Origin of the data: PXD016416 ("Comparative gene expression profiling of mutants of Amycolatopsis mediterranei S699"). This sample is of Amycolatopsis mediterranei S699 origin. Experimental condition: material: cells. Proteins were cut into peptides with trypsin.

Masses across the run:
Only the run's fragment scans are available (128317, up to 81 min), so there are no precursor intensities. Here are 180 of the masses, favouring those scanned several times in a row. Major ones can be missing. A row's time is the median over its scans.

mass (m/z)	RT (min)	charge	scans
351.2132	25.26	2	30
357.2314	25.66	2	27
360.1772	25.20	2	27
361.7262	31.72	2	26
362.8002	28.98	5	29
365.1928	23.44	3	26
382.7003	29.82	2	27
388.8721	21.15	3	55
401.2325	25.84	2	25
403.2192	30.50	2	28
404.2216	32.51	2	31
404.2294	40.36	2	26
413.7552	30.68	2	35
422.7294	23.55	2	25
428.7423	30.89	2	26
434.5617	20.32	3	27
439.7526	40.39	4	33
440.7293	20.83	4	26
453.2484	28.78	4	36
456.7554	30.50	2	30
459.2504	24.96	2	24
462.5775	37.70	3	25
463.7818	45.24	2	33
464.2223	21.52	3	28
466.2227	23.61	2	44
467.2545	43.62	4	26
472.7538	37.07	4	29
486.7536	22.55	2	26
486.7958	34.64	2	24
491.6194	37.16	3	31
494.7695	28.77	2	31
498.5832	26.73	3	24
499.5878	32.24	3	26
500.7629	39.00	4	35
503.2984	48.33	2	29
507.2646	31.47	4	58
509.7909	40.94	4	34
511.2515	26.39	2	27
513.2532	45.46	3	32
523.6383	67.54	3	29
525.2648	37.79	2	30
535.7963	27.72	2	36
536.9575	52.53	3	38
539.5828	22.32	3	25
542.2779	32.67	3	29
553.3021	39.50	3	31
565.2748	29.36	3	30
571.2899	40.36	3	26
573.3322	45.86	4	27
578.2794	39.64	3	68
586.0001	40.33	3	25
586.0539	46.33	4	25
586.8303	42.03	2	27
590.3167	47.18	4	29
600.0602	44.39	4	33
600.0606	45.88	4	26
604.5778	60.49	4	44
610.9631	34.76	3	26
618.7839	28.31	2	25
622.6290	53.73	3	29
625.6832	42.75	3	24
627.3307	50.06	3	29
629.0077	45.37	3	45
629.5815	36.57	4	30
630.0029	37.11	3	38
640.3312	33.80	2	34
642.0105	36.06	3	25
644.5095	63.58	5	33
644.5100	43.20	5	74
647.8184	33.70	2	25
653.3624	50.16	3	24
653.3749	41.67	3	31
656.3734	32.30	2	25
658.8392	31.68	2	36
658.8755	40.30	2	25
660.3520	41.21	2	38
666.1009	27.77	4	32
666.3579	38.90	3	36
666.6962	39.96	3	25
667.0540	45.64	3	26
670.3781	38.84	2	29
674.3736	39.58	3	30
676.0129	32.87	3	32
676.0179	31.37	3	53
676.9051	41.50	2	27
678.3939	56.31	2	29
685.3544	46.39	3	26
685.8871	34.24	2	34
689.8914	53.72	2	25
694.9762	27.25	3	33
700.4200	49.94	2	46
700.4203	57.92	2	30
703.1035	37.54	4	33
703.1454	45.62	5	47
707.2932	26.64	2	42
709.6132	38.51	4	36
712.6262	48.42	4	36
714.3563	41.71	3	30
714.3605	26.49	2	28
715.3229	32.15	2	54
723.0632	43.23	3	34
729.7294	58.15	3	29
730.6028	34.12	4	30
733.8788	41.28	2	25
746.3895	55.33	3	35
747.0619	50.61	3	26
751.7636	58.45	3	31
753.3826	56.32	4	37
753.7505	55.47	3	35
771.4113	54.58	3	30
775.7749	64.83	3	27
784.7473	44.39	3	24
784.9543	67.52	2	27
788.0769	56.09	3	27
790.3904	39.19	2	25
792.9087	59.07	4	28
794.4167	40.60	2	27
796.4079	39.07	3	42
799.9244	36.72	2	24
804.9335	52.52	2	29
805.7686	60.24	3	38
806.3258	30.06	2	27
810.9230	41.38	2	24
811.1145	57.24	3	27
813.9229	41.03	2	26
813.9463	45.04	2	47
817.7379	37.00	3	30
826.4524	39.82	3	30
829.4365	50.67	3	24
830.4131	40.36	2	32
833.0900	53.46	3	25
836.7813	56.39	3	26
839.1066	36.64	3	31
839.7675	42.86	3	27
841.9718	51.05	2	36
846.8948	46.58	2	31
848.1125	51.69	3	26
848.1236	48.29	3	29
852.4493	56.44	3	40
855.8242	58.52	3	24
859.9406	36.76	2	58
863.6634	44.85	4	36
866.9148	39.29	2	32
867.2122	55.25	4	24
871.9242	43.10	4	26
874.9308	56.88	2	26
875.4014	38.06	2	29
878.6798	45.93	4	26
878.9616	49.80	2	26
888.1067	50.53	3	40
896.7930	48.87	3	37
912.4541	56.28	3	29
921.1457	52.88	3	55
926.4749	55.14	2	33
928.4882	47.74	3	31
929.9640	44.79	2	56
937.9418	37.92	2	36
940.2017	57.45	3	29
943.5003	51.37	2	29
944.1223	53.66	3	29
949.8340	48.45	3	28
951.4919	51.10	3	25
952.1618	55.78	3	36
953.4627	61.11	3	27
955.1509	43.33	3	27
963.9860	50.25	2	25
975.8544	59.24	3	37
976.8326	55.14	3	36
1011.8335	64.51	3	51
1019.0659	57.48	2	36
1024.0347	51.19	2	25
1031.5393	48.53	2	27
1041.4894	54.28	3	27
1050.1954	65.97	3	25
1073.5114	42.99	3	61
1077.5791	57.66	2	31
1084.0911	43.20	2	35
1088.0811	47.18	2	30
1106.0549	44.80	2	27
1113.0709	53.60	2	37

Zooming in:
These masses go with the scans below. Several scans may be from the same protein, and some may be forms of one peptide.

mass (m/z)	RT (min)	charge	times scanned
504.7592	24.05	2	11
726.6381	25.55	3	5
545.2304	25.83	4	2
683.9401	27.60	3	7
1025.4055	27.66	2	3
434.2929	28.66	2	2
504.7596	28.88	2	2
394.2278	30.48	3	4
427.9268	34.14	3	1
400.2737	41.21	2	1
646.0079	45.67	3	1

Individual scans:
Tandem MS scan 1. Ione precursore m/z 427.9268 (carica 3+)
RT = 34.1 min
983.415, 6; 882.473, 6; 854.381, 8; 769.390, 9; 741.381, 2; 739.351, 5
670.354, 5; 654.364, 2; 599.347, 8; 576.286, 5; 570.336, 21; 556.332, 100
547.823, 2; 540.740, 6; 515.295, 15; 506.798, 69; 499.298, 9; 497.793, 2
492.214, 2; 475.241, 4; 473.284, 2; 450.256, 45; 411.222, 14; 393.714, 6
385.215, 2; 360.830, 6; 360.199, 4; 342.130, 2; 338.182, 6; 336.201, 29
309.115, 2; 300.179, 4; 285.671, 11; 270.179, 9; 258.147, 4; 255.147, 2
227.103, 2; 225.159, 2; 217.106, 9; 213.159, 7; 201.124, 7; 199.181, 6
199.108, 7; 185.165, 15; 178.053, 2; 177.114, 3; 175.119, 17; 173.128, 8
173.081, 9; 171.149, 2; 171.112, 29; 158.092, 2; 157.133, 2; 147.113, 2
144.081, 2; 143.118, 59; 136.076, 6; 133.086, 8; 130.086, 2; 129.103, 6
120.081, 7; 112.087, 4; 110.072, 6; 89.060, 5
Marked peaks: y1 at 175.119, y5 at 515.295, y5++ at 258.147, y6++ at 336.201, y7++ at 393.714, y8++ at 450.256, y9++ at 506.798, y10++ at 556.332, b2 at 171.112, b3 at 270.179, y1-NH3 at 158.092, y6-NH3 at 654.364, y7-NH3 at 769.390, y8-NH3 at 882.473, y9-H2O++ at 497.793, y10-NH3++ at 547.823, a2 at 143.118, internal VL-CO at 185.165, internal VL at 213.159, imm(R-NH3) at 112.087
Likeliest peptide: AVVLIDRPGVSR 99%
From: Bifunctional glucose-6-phosphate/mannose-6-phosphate isomerase C-terminal domain-containing protein (RAM_41170, A0A9R0P5U2)
Likely also present: LSPEDYTHYR/3 at m/z 427.54, with b2 at 201.124, y2 at 338.182, y3 at 475.241, y4 at 576.286, y5 at 739.351, y6 at 854.381, y7 at 983.415

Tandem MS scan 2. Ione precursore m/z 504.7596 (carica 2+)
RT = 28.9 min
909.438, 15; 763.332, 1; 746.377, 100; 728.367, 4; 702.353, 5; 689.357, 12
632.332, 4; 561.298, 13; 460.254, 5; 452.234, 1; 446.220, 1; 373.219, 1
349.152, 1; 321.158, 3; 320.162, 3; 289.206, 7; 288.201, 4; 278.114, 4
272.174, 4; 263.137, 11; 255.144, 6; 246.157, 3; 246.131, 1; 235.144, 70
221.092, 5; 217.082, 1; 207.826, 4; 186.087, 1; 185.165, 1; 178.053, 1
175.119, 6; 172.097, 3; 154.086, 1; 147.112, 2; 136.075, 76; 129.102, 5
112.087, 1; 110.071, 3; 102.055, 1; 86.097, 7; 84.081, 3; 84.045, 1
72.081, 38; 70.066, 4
Marked peaks: y1 at 175.119, y2 at 272.174, y3 at 373.219, y4 at 460.254, y5 at 561.298, y6 at 632.332, y7 at 689.357, y8 at 746.377, y9 at 909.438, b2 at 263.137, b3 at 320.162, y2-NH3 at 255.144, y8-H2O at 728.367, y9-H2O++ at 446.220, a2 at 235.144, internal GGA at 186.087, internal YG at 221.092, internal YGG at 278.114, internal YGGA at 349.152, imm(P) at 70.066, imm(V) at 72.081, imm(R-NH3) at 112.087, imm(Y) at 136.075
Likeliest peptide: VYGGATSTPR 99%
From: Leucine--tRNA ligase (leuS, A0A9R0P7W3)

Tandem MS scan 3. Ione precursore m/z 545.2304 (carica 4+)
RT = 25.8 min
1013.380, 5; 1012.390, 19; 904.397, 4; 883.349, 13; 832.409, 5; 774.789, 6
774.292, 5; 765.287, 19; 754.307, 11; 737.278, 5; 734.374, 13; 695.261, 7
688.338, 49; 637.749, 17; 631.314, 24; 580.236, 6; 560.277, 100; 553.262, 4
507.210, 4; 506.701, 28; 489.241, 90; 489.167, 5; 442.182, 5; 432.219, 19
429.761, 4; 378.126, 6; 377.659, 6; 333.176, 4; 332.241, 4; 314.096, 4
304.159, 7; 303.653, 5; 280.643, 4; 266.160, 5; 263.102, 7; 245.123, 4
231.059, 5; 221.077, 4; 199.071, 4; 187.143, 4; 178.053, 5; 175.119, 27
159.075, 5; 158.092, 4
Marked peaks: y1 at 175.119, y2 at 304.159, y3 at 432.219, y4 at 489.241, y4++ at 245.123, y5 at 560.277, y5++ at 280.643, y6 at 631.314, y7 at 688.338, y9 at 904.397, b2 at 266.160, b8 at 754.307, b8++ at 377.659, b9 at 883.349, b9++ at 442.182, b10 at 1012.390, b10++ at 506.701, b11++ at 580.236, b12++ at 637.749, b13++ at 695.261, b15++ at 774.292, y1-NH3 at 158.092, b8-NH3 at 737.278, b15-H2O++ at 765.287, internal TG at 159.075, internal DD at 231.059, internal FD at 263.102, internal FDD at 378.126, b15++ M+1 at 774.789
Likeliest peptide: KHGGGDSDEEFDDTGAAGQER 99%
From: Prokaryotic ubiquitin-like protein Pup (pup, A0A9R0NZC8)

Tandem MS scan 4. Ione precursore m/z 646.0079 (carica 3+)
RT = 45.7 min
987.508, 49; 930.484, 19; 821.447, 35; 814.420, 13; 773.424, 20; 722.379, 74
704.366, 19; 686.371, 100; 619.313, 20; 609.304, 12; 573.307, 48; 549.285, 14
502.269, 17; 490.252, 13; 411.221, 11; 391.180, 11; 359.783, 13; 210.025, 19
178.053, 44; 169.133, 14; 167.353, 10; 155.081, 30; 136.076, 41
Marked peaks: y3 at 391.180, y4 at 490.252, y6 at 686.371, y8 at 930.484, y9 at 987.508, b6 at 609.304, b7 at 722.379, b8 at 821.447, b8++ at 411.221, b15++ at 773.424, y10-H2O++ at 549.285, b7-H2O at 704.366, internal GP at 155.081
Likeliest peptide: LGHVDSLVQGPFPVVDEK 90%
From: Leucine--tRNA ligase (leuS, A0A9R0P7W3)

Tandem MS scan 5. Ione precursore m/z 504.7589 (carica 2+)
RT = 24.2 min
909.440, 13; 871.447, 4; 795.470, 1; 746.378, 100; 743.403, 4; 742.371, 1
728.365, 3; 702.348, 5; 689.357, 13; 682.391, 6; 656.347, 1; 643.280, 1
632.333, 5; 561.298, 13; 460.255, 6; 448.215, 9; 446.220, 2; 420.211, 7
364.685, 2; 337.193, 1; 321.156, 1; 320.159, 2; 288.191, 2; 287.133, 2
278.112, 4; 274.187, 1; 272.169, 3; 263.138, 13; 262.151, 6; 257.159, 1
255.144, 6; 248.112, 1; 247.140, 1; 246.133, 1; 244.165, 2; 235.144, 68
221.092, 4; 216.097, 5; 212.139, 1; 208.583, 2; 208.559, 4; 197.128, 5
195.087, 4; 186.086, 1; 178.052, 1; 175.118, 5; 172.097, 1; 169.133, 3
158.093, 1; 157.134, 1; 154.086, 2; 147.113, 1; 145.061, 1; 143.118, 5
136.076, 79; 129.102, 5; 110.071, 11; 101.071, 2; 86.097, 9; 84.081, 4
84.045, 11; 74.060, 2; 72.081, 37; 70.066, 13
The same precursor as scan 2, but 5 min earlier. Shared peaks include scan 2's y1, y2, y4, y5, y6, y7, y8 and y9.
Marked peaks: y1 at 175.118, y2 at 272.169, y4 at 460.255, y5 at 561.298, y6 at 632.333, y7 at 689.357, y8 at 746.378, y9 at 909.440, b2 at 263.138, b3 at 320.159, b5 at 448.215, y1-NH3 at 158.093, y2-NH3 at 255.144, y8-H2O at 728.365, y8-H2O++ at 364.685, y9-H2O++ at 446.220, a2 at 235.144, internal GGA at 186.086, internal YG at 221.092, internal YGG at 278.112, internal GGAT at 287.133, imm(P) at 70.066, imm(V) at 72.081, imm(T) at 74.060, imm(Y) at 136.076
Likeliest peptide: VYGGATSTPR 99%
From: Leucine--tRNA ligase (leuS, A0A9R0P7W3)

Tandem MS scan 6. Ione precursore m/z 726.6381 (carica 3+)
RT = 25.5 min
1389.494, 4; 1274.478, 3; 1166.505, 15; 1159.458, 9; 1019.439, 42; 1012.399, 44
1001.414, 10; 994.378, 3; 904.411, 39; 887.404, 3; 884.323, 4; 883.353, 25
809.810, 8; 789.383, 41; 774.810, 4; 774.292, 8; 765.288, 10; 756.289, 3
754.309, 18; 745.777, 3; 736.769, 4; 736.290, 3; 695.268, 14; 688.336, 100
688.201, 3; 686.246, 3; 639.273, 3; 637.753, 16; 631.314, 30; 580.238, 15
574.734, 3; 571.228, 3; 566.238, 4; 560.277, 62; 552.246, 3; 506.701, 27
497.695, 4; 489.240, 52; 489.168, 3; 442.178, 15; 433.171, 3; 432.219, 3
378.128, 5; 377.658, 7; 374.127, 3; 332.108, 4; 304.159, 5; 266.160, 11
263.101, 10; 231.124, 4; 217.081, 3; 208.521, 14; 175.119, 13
The same neutral mass as scan 3, in a different charge state and at about the same time. The peaks in common include scan 3's y1, y2, y3, y4, y5, y6, y7 and y9.
Marked peaks: y1 at 175.119, y2 at 304.159, y3 at 432.219, y4 at 489.240, y5 at 560.277, y6 at 631.314, y7 at 688.336, y8 at 789.383, y9 at 904.411, y10 at 1019.439, y11 at 1166.505, b2 at 266.160, b6 at 552.246, b7 at 639.273, b8 at 754.309, b8++ at 377.658, b9 at 883.353, b9++ at 442.178, b10 at 1012.399, b10++ at 506.701, b11 at 1159.458, b11++ at 580.238, b12 at 1274.478, b12++ at 637.753, b13 at 1389.494, b13++ at 695.268, b14++ at 745.777, b15++ at 774.292, b16++ at 809.810, y10-H2O at 1001.414, b8-H2O at 736.290, b9-H2O++ at 433.171, b10-H2O at 994.378, b10-H2O++ at 497.695, b11-H2O++ at 571.228, b13-H2O++ at 686.246, b14-H2O++ at 736.769, b15-H2O++ at 765.288, internal DT at 217.081, internal FD at 263.101, internal SDE at 332.108, internal FDD at 378.128
Likeliest peptide: KHGGGDSDEEFDDTGAAGQER 99%
From: Prokaryotic ubiquitin-like protein Pup (pup, A0A9R0NZC8)

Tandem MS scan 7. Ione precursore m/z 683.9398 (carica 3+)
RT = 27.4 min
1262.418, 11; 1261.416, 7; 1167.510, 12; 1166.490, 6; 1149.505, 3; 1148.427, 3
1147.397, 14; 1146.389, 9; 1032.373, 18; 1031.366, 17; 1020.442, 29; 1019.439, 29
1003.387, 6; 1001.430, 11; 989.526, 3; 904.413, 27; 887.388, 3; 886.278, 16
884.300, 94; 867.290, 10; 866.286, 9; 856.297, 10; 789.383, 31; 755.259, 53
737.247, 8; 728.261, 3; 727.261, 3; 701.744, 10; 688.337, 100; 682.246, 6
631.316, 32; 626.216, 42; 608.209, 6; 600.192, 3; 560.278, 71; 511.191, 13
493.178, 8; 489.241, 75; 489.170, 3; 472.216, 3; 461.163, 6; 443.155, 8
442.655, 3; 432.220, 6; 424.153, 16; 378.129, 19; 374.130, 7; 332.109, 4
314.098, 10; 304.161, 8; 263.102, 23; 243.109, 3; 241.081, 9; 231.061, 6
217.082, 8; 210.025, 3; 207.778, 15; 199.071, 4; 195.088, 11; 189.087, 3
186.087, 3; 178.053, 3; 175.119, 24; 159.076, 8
Relative to scan 6, the neutral mass is about 128.09 Da lighter. The peaks in common include scan 6's y4, y5, y6, y7, y8, y9, y10 and y11. Shifted by that mass, divided by the ion's charge: that scan's b6 to 424.153 (b5 here), b8 to 626.216 (b7 here), b9 to 755.259 (b8 here), b9++ to 378.129 (b8++ here), b10 to 884.300 (b9 here).
Marked peaks: y1 at 175.119, y2 at 304.161, y3 at 432.220, y4 at 489.241, y5 at 560.278, y6 at 631.316, y7 at 688.337, y8 at 789.383, y9 at 904.413, y10 at 1019.439, y11 at 1166.490, b2 at 195.088, b5 at 424.153, b6 at 511.191, b7 at 626.216, b8 at 755.259, b8++ at 378.129, b9 at 884.300, b9++ at 442.655, b10 at 1031.366, b11 at 1146.389, b12 at 1261.416, y4-NH3 at 472.216, y9-NH3 at 887.388, y10-H2O at 1001.430, b6-H2O at 493.178, b7-H2O at 608.209, b8-H2O at 737.247, b9-H2O at 866.286, a8 at 727.261, internal TG at 159.076, internal GQ at 186.087, internal DT-CO at 189.087, internal DT-H2O at 199.071, internal DT at 217.082, internal DD at 231.061, internal FD at 263.102, internal SDE-H2O at 314.098, internal SDE at 332.109, y10 M+1 at 1020.442, b10 M+1 at 1032.373
Likeliest peptide: HGGGDSDEEFDDTGAAGQER 99%
From: Prokaryotic ubiquitin-like protein Pup (pup, A0A9R0NZC8)

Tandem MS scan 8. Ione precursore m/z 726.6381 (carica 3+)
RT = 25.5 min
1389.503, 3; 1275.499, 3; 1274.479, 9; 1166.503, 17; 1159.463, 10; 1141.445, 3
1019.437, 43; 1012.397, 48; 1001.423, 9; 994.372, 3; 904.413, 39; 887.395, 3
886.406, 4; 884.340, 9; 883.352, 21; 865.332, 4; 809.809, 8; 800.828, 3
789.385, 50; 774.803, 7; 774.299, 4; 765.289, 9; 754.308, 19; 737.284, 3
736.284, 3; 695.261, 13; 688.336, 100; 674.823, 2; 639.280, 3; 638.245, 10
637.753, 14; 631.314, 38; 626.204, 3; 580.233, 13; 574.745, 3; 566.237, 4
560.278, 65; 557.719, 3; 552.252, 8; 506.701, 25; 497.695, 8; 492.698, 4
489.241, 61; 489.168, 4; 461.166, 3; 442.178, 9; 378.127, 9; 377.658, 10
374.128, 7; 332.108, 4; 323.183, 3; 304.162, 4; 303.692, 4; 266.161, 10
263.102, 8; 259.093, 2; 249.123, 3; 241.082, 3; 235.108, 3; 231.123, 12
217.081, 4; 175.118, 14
The same precursor as scan 6 and at about the same time. The peaks in common include that scan's y4, y5, y6, y7, y8, y9, y10 and y11.
Marked peaks: y1 at 175.118, y2 at 304.162, y4 at 489.241, y5 at 560.278, y6 at 631.314, y7 at 688.336, y8 at 789.385, y9 at 904.413, y10 at 1019.437, y11 at 1166.503, b2 at 266.161, b3 at 323.183, b6 at 552.252, b7 at 639.280, b8 at 754.308, b8++ at 377.658, b9 at 883.352, b9++ at 442.178, b10 at 1012.397, b10++ at 506.701, b11 at 1159.463, b11++ at 580.233, b12 at 1274.479, b12++ at 637.753, b13 at 1389.503, b13++ at 695.261, b15++ at 774.299, b16++ at 809.809, y9-H2O at 886.406, y10-H2O at 1001.423, y11-H2O++ at 574.745, b8-NH3 at 737.284, b9-H2O at 865.332, b10-H2O at 994.372, b10-H2O++ at 497.695, b11-H2O at 1141.445, b15-H2O++ at 765.289, internal DT at 217.081, internal FD-CO at 235.108, internal EE-H2O at 241.082, internal EE at 259.093, internal FD at 263.102, internal SDE at 332.108, internal FDD at 378.127, b15++ M+1 at 774.803
Likeliest peptide: KHGGGDSDEEFDDTGAAGQER 99%
From: Prokaryotic ubiquitin-like protein Pup (pup, A0A9R0NZC8)

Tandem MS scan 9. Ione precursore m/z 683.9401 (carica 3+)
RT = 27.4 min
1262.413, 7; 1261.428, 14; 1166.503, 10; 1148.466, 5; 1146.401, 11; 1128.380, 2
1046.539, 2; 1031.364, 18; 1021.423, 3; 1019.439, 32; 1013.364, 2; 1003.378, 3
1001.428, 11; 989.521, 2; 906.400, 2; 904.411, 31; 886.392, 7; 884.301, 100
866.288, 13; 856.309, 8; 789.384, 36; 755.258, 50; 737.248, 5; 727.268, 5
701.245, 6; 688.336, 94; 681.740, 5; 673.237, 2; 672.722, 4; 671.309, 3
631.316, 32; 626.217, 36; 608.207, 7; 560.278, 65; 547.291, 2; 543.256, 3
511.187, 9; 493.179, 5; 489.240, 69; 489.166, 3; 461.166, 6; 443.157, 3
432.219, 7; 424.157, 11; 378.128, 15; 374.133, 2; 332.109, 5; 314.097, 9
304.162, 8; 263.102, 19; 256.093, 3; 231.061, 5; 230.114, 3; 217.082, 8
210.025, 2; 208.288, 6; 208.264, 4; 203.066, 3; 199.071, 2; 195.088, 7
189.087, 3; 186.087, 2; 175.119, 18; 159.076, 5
The same precursor as scan 7 and at about the same time. Recurring here: scan 7's y4, y5, y6, y7, y8, y9, y10 and y11.
Marked peaks: y1 at 175.119, y2 at 304.162, y3 at 432.219, y4 at 489.240, y5 at 560.278, y6 at 631.316, y7 at 688.336, y8 at 789.384, y9 at 904.411, y10 at 1019.439, y11 at 1166.503, b2 at 195.088, b5 at 424.157, b6 at 511.187, b7 at 626.217, b8 at 755.258, b9 at 884.301, b10 at 1031.364, b11 at 1146.401, b12 at 1261.428, b13++ at 681.740, y5-NH3 at 543.256, y7-NH3 at 671.309, y9-H2O at 886.392, y10-H2O at 1001.428, b6-H2O at 493.179, b7-H2O at 608.207, b8-H2O at 737.248, b9-H2O at 866.288, b10-H2O at 1013.364, b11-H2O at 1128.380, b14-H2O++ at 701.245, a8 at 727.268, a9 at 856.309, a10 at 1003.378, internal TG at 159.076, internal GQ at 186.087, internal DT-CO at 189.087, internal DT-H2O at 199.071, internal DS at 203.066, internal DT at 217.082, internal TGA at 230.114, internal DD at 231.061, internal FD at 263.102, internal SDE-H2O at 314.097, internal SDE at 332.109, internal FDD at 378.128
Likeliest peptide: HGGGDSDEEFDDTGAAGQER 99%
From: Prokaryotic ubiquitin-like protein Pup (pup, A0A9R0NZC8)

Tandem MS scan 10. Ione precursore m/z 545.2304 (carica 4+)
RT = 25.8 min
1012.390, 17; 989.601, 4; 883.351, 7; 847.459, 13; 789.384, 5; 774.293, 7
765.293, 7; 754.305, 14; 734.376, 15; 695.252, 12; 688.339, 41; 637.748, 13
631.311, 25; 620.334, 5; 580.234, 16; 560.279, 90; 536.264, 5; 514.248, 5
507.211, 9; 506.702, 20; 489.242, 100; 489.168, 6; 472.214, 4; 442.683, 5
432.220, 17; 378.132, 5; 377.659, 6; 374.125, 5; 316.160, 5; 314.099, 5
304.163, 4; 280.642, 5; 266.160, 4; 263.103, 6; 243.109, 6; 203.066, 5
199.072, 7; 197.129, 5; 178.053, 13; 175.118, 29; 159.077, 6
The same precursor as scan 3 and at about the same time. Recurring here: that scan's y1, y2, y3, y4, y5, y5++, y6 and y7.
Marked peaks: y1 at 175.118, y2 at 304.163, y3 at 432.220, y4 at 489.242, y5 at 560.279, y5++ at 280.642, y6 at 631.311, y6++ at 316.160, y7 at 688.339, y8 at 789.384, b2 at 266.160, b8 at 754.305, b8++ at 377.659, b9 at 883.351, b10 at 1012.390, b10++ at 506.702, b11++ at 580.234, b12++ at 637.748, b13++ at 695.252, b15++ at 774.293, y4-NH3 at 472.214, b15-H2O++ at 765.293, internal TG at 159.077, internal DS at 203.066, internal FD at 263.103, internal FDD at 378.132
Likeliest peptide: KHGGGDSDEEFDDTGAAGQER 99%
From: Prokaryotic ubiquitin-like protein Pup (pup, A0A9R0NZC8)

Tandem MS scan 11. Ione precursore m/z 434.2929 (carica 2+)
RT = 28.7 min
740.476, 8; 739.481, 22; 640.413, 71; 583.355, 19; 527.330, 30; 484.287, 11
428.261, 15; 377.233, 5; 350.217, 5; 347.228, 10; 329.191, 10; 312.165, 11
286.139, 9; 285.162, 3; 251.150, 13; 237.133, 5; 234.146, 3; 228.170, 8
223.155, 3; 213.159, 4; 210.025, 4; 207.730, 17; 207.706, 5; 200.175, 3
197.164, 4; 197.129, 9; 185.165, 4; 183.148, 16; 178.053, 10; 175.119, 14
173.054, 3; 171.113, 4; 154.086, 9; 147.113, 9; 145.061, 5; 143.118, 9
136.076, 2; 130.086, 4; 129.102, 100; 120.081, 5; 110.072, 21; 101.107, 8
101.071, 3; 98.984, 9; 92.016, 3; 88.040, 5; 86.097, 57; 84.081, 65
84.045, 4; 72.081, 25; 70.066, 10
Marked peaks: y1 at 175.119, y3 at 329.191, y4 at 428.261, y5 at 527.330, y6 at 640.413, y7 at 739.481, b2 at 228.170, y3-NH3 at 312.165, a1 at 101.107, a2 at 200.175, imm(P) at 70.066, imm(V) at 72.081, imm(K-NH3) at 84.081, imm(L/I) at 86.097
Likeliest peptide: KVIVVPGR 99%
From: Leucine--tRNA ligase (leuS, A0A9R0P7W3)
Likely also present: DGLVHISK/2 at m/z 434.75, with y1 at 147.113, b2 at 173.054, y2 at 234.146, b3 at 286.139, y3 at 347.228, y4 at 484.287, y5 at 583.355

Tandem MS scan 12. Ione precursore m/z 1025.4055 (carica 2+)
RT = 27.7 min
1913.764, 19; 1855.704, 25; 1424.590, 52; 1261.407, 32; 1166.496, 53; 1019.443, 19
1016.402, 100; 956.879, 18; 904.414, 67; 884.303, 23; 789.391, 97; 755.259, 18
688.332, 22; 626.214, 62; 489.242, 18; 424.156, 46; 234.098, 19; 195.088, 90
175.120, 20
Same neutral mass as scan 7, at another charge and at about the same time. Shared peaks include scan 7's b12, y1, y4, y7, y8, y9, y10 and y11.
Marked peaks: y1 at 175.120, y4 at 489.242, y7 at 688.332, y8 at 789.391, y9 at 904.414, y10 at 1019.443, y11 at 1166.496, y13 at 1424.590, y18 at 1855.704, y19++ at 956.879, b2 at 195.088, b5 at 424.156, b7 at 626.214, b8 at 755.259, b9 at 884.303, b12 at 1261.407, b3-H2O at 234.098, p-H2O++ at 1016.402
Likeliest peptide: HGGGDSDEEFDDTGAAGQER 99%
From: Prokaryotic ubiquitin-like protein Pup (pup, A0A9R0NZC8)

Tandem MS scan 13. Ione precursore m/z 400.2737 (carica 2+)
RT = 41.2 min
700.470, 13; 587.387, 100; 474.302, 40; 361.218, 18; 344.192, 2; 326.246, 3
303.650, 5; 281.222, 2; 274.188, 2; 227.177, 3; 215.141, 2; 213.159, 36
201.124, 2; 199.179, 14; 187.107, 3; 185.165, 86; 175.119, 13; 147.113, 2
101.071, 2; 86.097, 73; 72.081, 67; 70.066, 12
Marked peaks: y1 at 175.119, y2 at 274.188, y3 at 361.218, y4 at 474.302, y5 at 587.387, y6 at 700.470, b2 at 213.159, b3 at 326.246, y3-NH3 at 344.192, a2 at 185.165, internal SV at 187.107, internal LL-CO at 199.179, internal LS at 201.124, internal LL at 227.177, imm(V) at 72.081, imm(L/I) at 86.097
Likeliest peptide: VLLLSVR 99%
From: Bifunctional glucose-6-phosphate/mannose-6-phosphate isomerase C-terminal domain-containing protein (RAM_41170, A0A9R0P5U2)

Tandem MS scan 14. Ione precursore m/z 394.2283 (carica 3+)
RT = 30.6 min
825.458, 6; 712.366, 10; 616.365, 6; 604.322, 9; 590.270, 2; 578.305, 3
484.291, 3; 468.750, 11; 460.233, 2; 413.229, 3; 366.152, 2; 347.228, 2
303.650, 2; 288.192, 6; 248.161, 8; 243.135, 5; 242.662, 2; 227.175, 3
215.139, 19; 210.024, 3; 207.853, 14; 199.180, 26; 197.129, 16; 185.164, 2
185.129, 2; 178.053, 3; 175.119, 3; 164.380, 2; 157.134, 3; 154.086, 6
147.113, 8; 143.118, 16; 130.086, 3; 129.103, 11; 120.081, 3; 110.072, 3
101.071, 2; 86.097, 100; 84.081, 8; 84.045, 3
Marked peaks: y1 at 147.113, y2 at 248.161, y3 at 347.228, y4 at 484.291, y7 at 825.458, y7++ at 413.229, b2 at 227.175, y1-H2O at 129.103, y1-NH3 at 130.086, y8-H2O++ at 468.750, a2 at 199.180, internal IE-CO at 215.139, internal IE at 243.135, internal NNH at 366.152, imm(E-H2O) at 84.045, imm(K-NH3) at 84.081, imm(L/I) at 86.097, imm(H) at 110.072
Likeliest peptide: LIELNNHVTK 99%
From: Leucine--tRNA ligase (leuS, A0A9R0P7W3)

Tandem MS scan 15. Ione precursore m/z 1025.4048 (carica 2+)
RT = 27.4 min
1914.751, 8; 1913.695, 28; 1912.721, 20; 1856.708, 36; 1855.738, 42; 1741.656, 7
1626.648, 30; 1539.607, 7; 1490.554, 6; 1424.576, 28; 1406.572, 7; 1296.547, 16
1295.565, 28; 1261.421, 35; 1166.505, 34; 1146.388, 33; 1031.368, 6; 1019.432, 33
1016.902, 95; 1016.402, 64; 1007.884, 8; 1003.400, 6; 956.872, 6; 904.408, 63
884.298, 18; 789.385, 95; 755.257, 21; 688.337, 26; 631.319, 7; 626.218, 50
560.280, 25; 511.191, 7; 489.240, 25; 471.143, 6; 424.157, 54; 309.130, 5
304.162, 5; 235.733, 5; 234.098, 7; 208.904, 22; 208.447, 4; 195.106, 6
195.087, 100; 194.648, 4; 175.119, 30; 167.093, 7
The same precursor as scan 12 and at about the same time. Recurring here: that scan's y7, y8, y9, y10, y11, y13, y18 and y19++.
Marked peaks: y1 at 175.119, y2 at 304.162, y4 at 489.240, y5 at 560.280, y6 at 631.319, y7 at 688.337, y8 at 789.385, y9 at 904.408, y10 at 1019.432, y11 at 1166.505, y12 at 1295.565, y13 at 1424.576, y14 at 1539.607, y15 at 1626.648, y16 at 1741.656, y18 at 1855.738, y19 at 1912.721, y19++ at 956.872, b2 at 195.087, b4 at 309.130, b5 at 424.157, b6 at 511.191, b7 at 626.218, b8 at 755.257, b9 at 884.298, b10 at 1031.368, b11 at 1146.388, b12 at 1261.421, y13-H2O at 1406.572, b3-H2O at 234.098, a2 at 167.093, p-H2O++ at 1016.402, p-NH3++ at 1016.902
Likeliest peptide: HGGGDSDEEFDDTGAAGQER 99%
From: Prokaryotic ubiquitin-like protein Pup (pup, A0A9R0NZC8)

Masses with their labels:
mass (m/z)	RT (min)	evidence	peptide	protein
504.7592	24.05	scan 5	VYGGATSTPR	leuS
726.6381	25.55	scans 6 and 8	KHGGGDSDEEFDDTGAAGQER	pup
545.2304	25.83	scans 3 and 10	KHGGGDSDEEFDDTGAAGQER	pup
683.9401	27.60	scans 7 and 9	HGGGDSDEEFDDTGAAGQER	pup
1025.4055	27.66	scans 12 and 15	HGGGDSDEEFDDTGAAGQER	pup
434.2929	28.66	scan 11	KVIVVPGR	leuS
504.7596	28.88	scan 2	VYGGATSTPR	leuS
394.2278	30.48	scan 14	LIELNNHVTK	leuS
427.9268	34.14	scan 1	AVVLIDRPGVSR	Bifunctional glucose-6-phosphate/mannose-6-phosphate isomerase C-terminal domain-containing protein (A0A9R0P5U2)
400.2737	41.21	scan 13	VLLLSVR	Bifunctional glucose-6-phosphate/mannose-6-phosphate isomerase C-terminal domain-containing protein (A0A9R0P5U2)
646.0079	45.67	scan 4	LGHVDSLVQGPFPVVDEK	leuS

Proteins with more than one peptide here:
- Scans 1 and 13: 2 peptides of Bifunctional glucose-6-phosphate/mannose-6-phosphate isomerase C-terminal domain-containing protein (RAM_41170, A0A9R0P5U2). These scans cover residues 55-66 and 288-294 of its 362 residues.
- Scans 2, 4, 5, 11 and 14: 4 peptides of Leucine--tRNA ligase (leuS, A0A9R0P7W3). These scans cover residues 819-838, 863-880 and 933-940 of its 946 residues.
- Scans 3, 6, 7, 8, 9, 10, 12 and 15: 2 peptides of Prokaryotic ubiquitin-like protein Pup (pup, A0A9R0NZC8). These scans cover residues 8-28 of its 64 residues.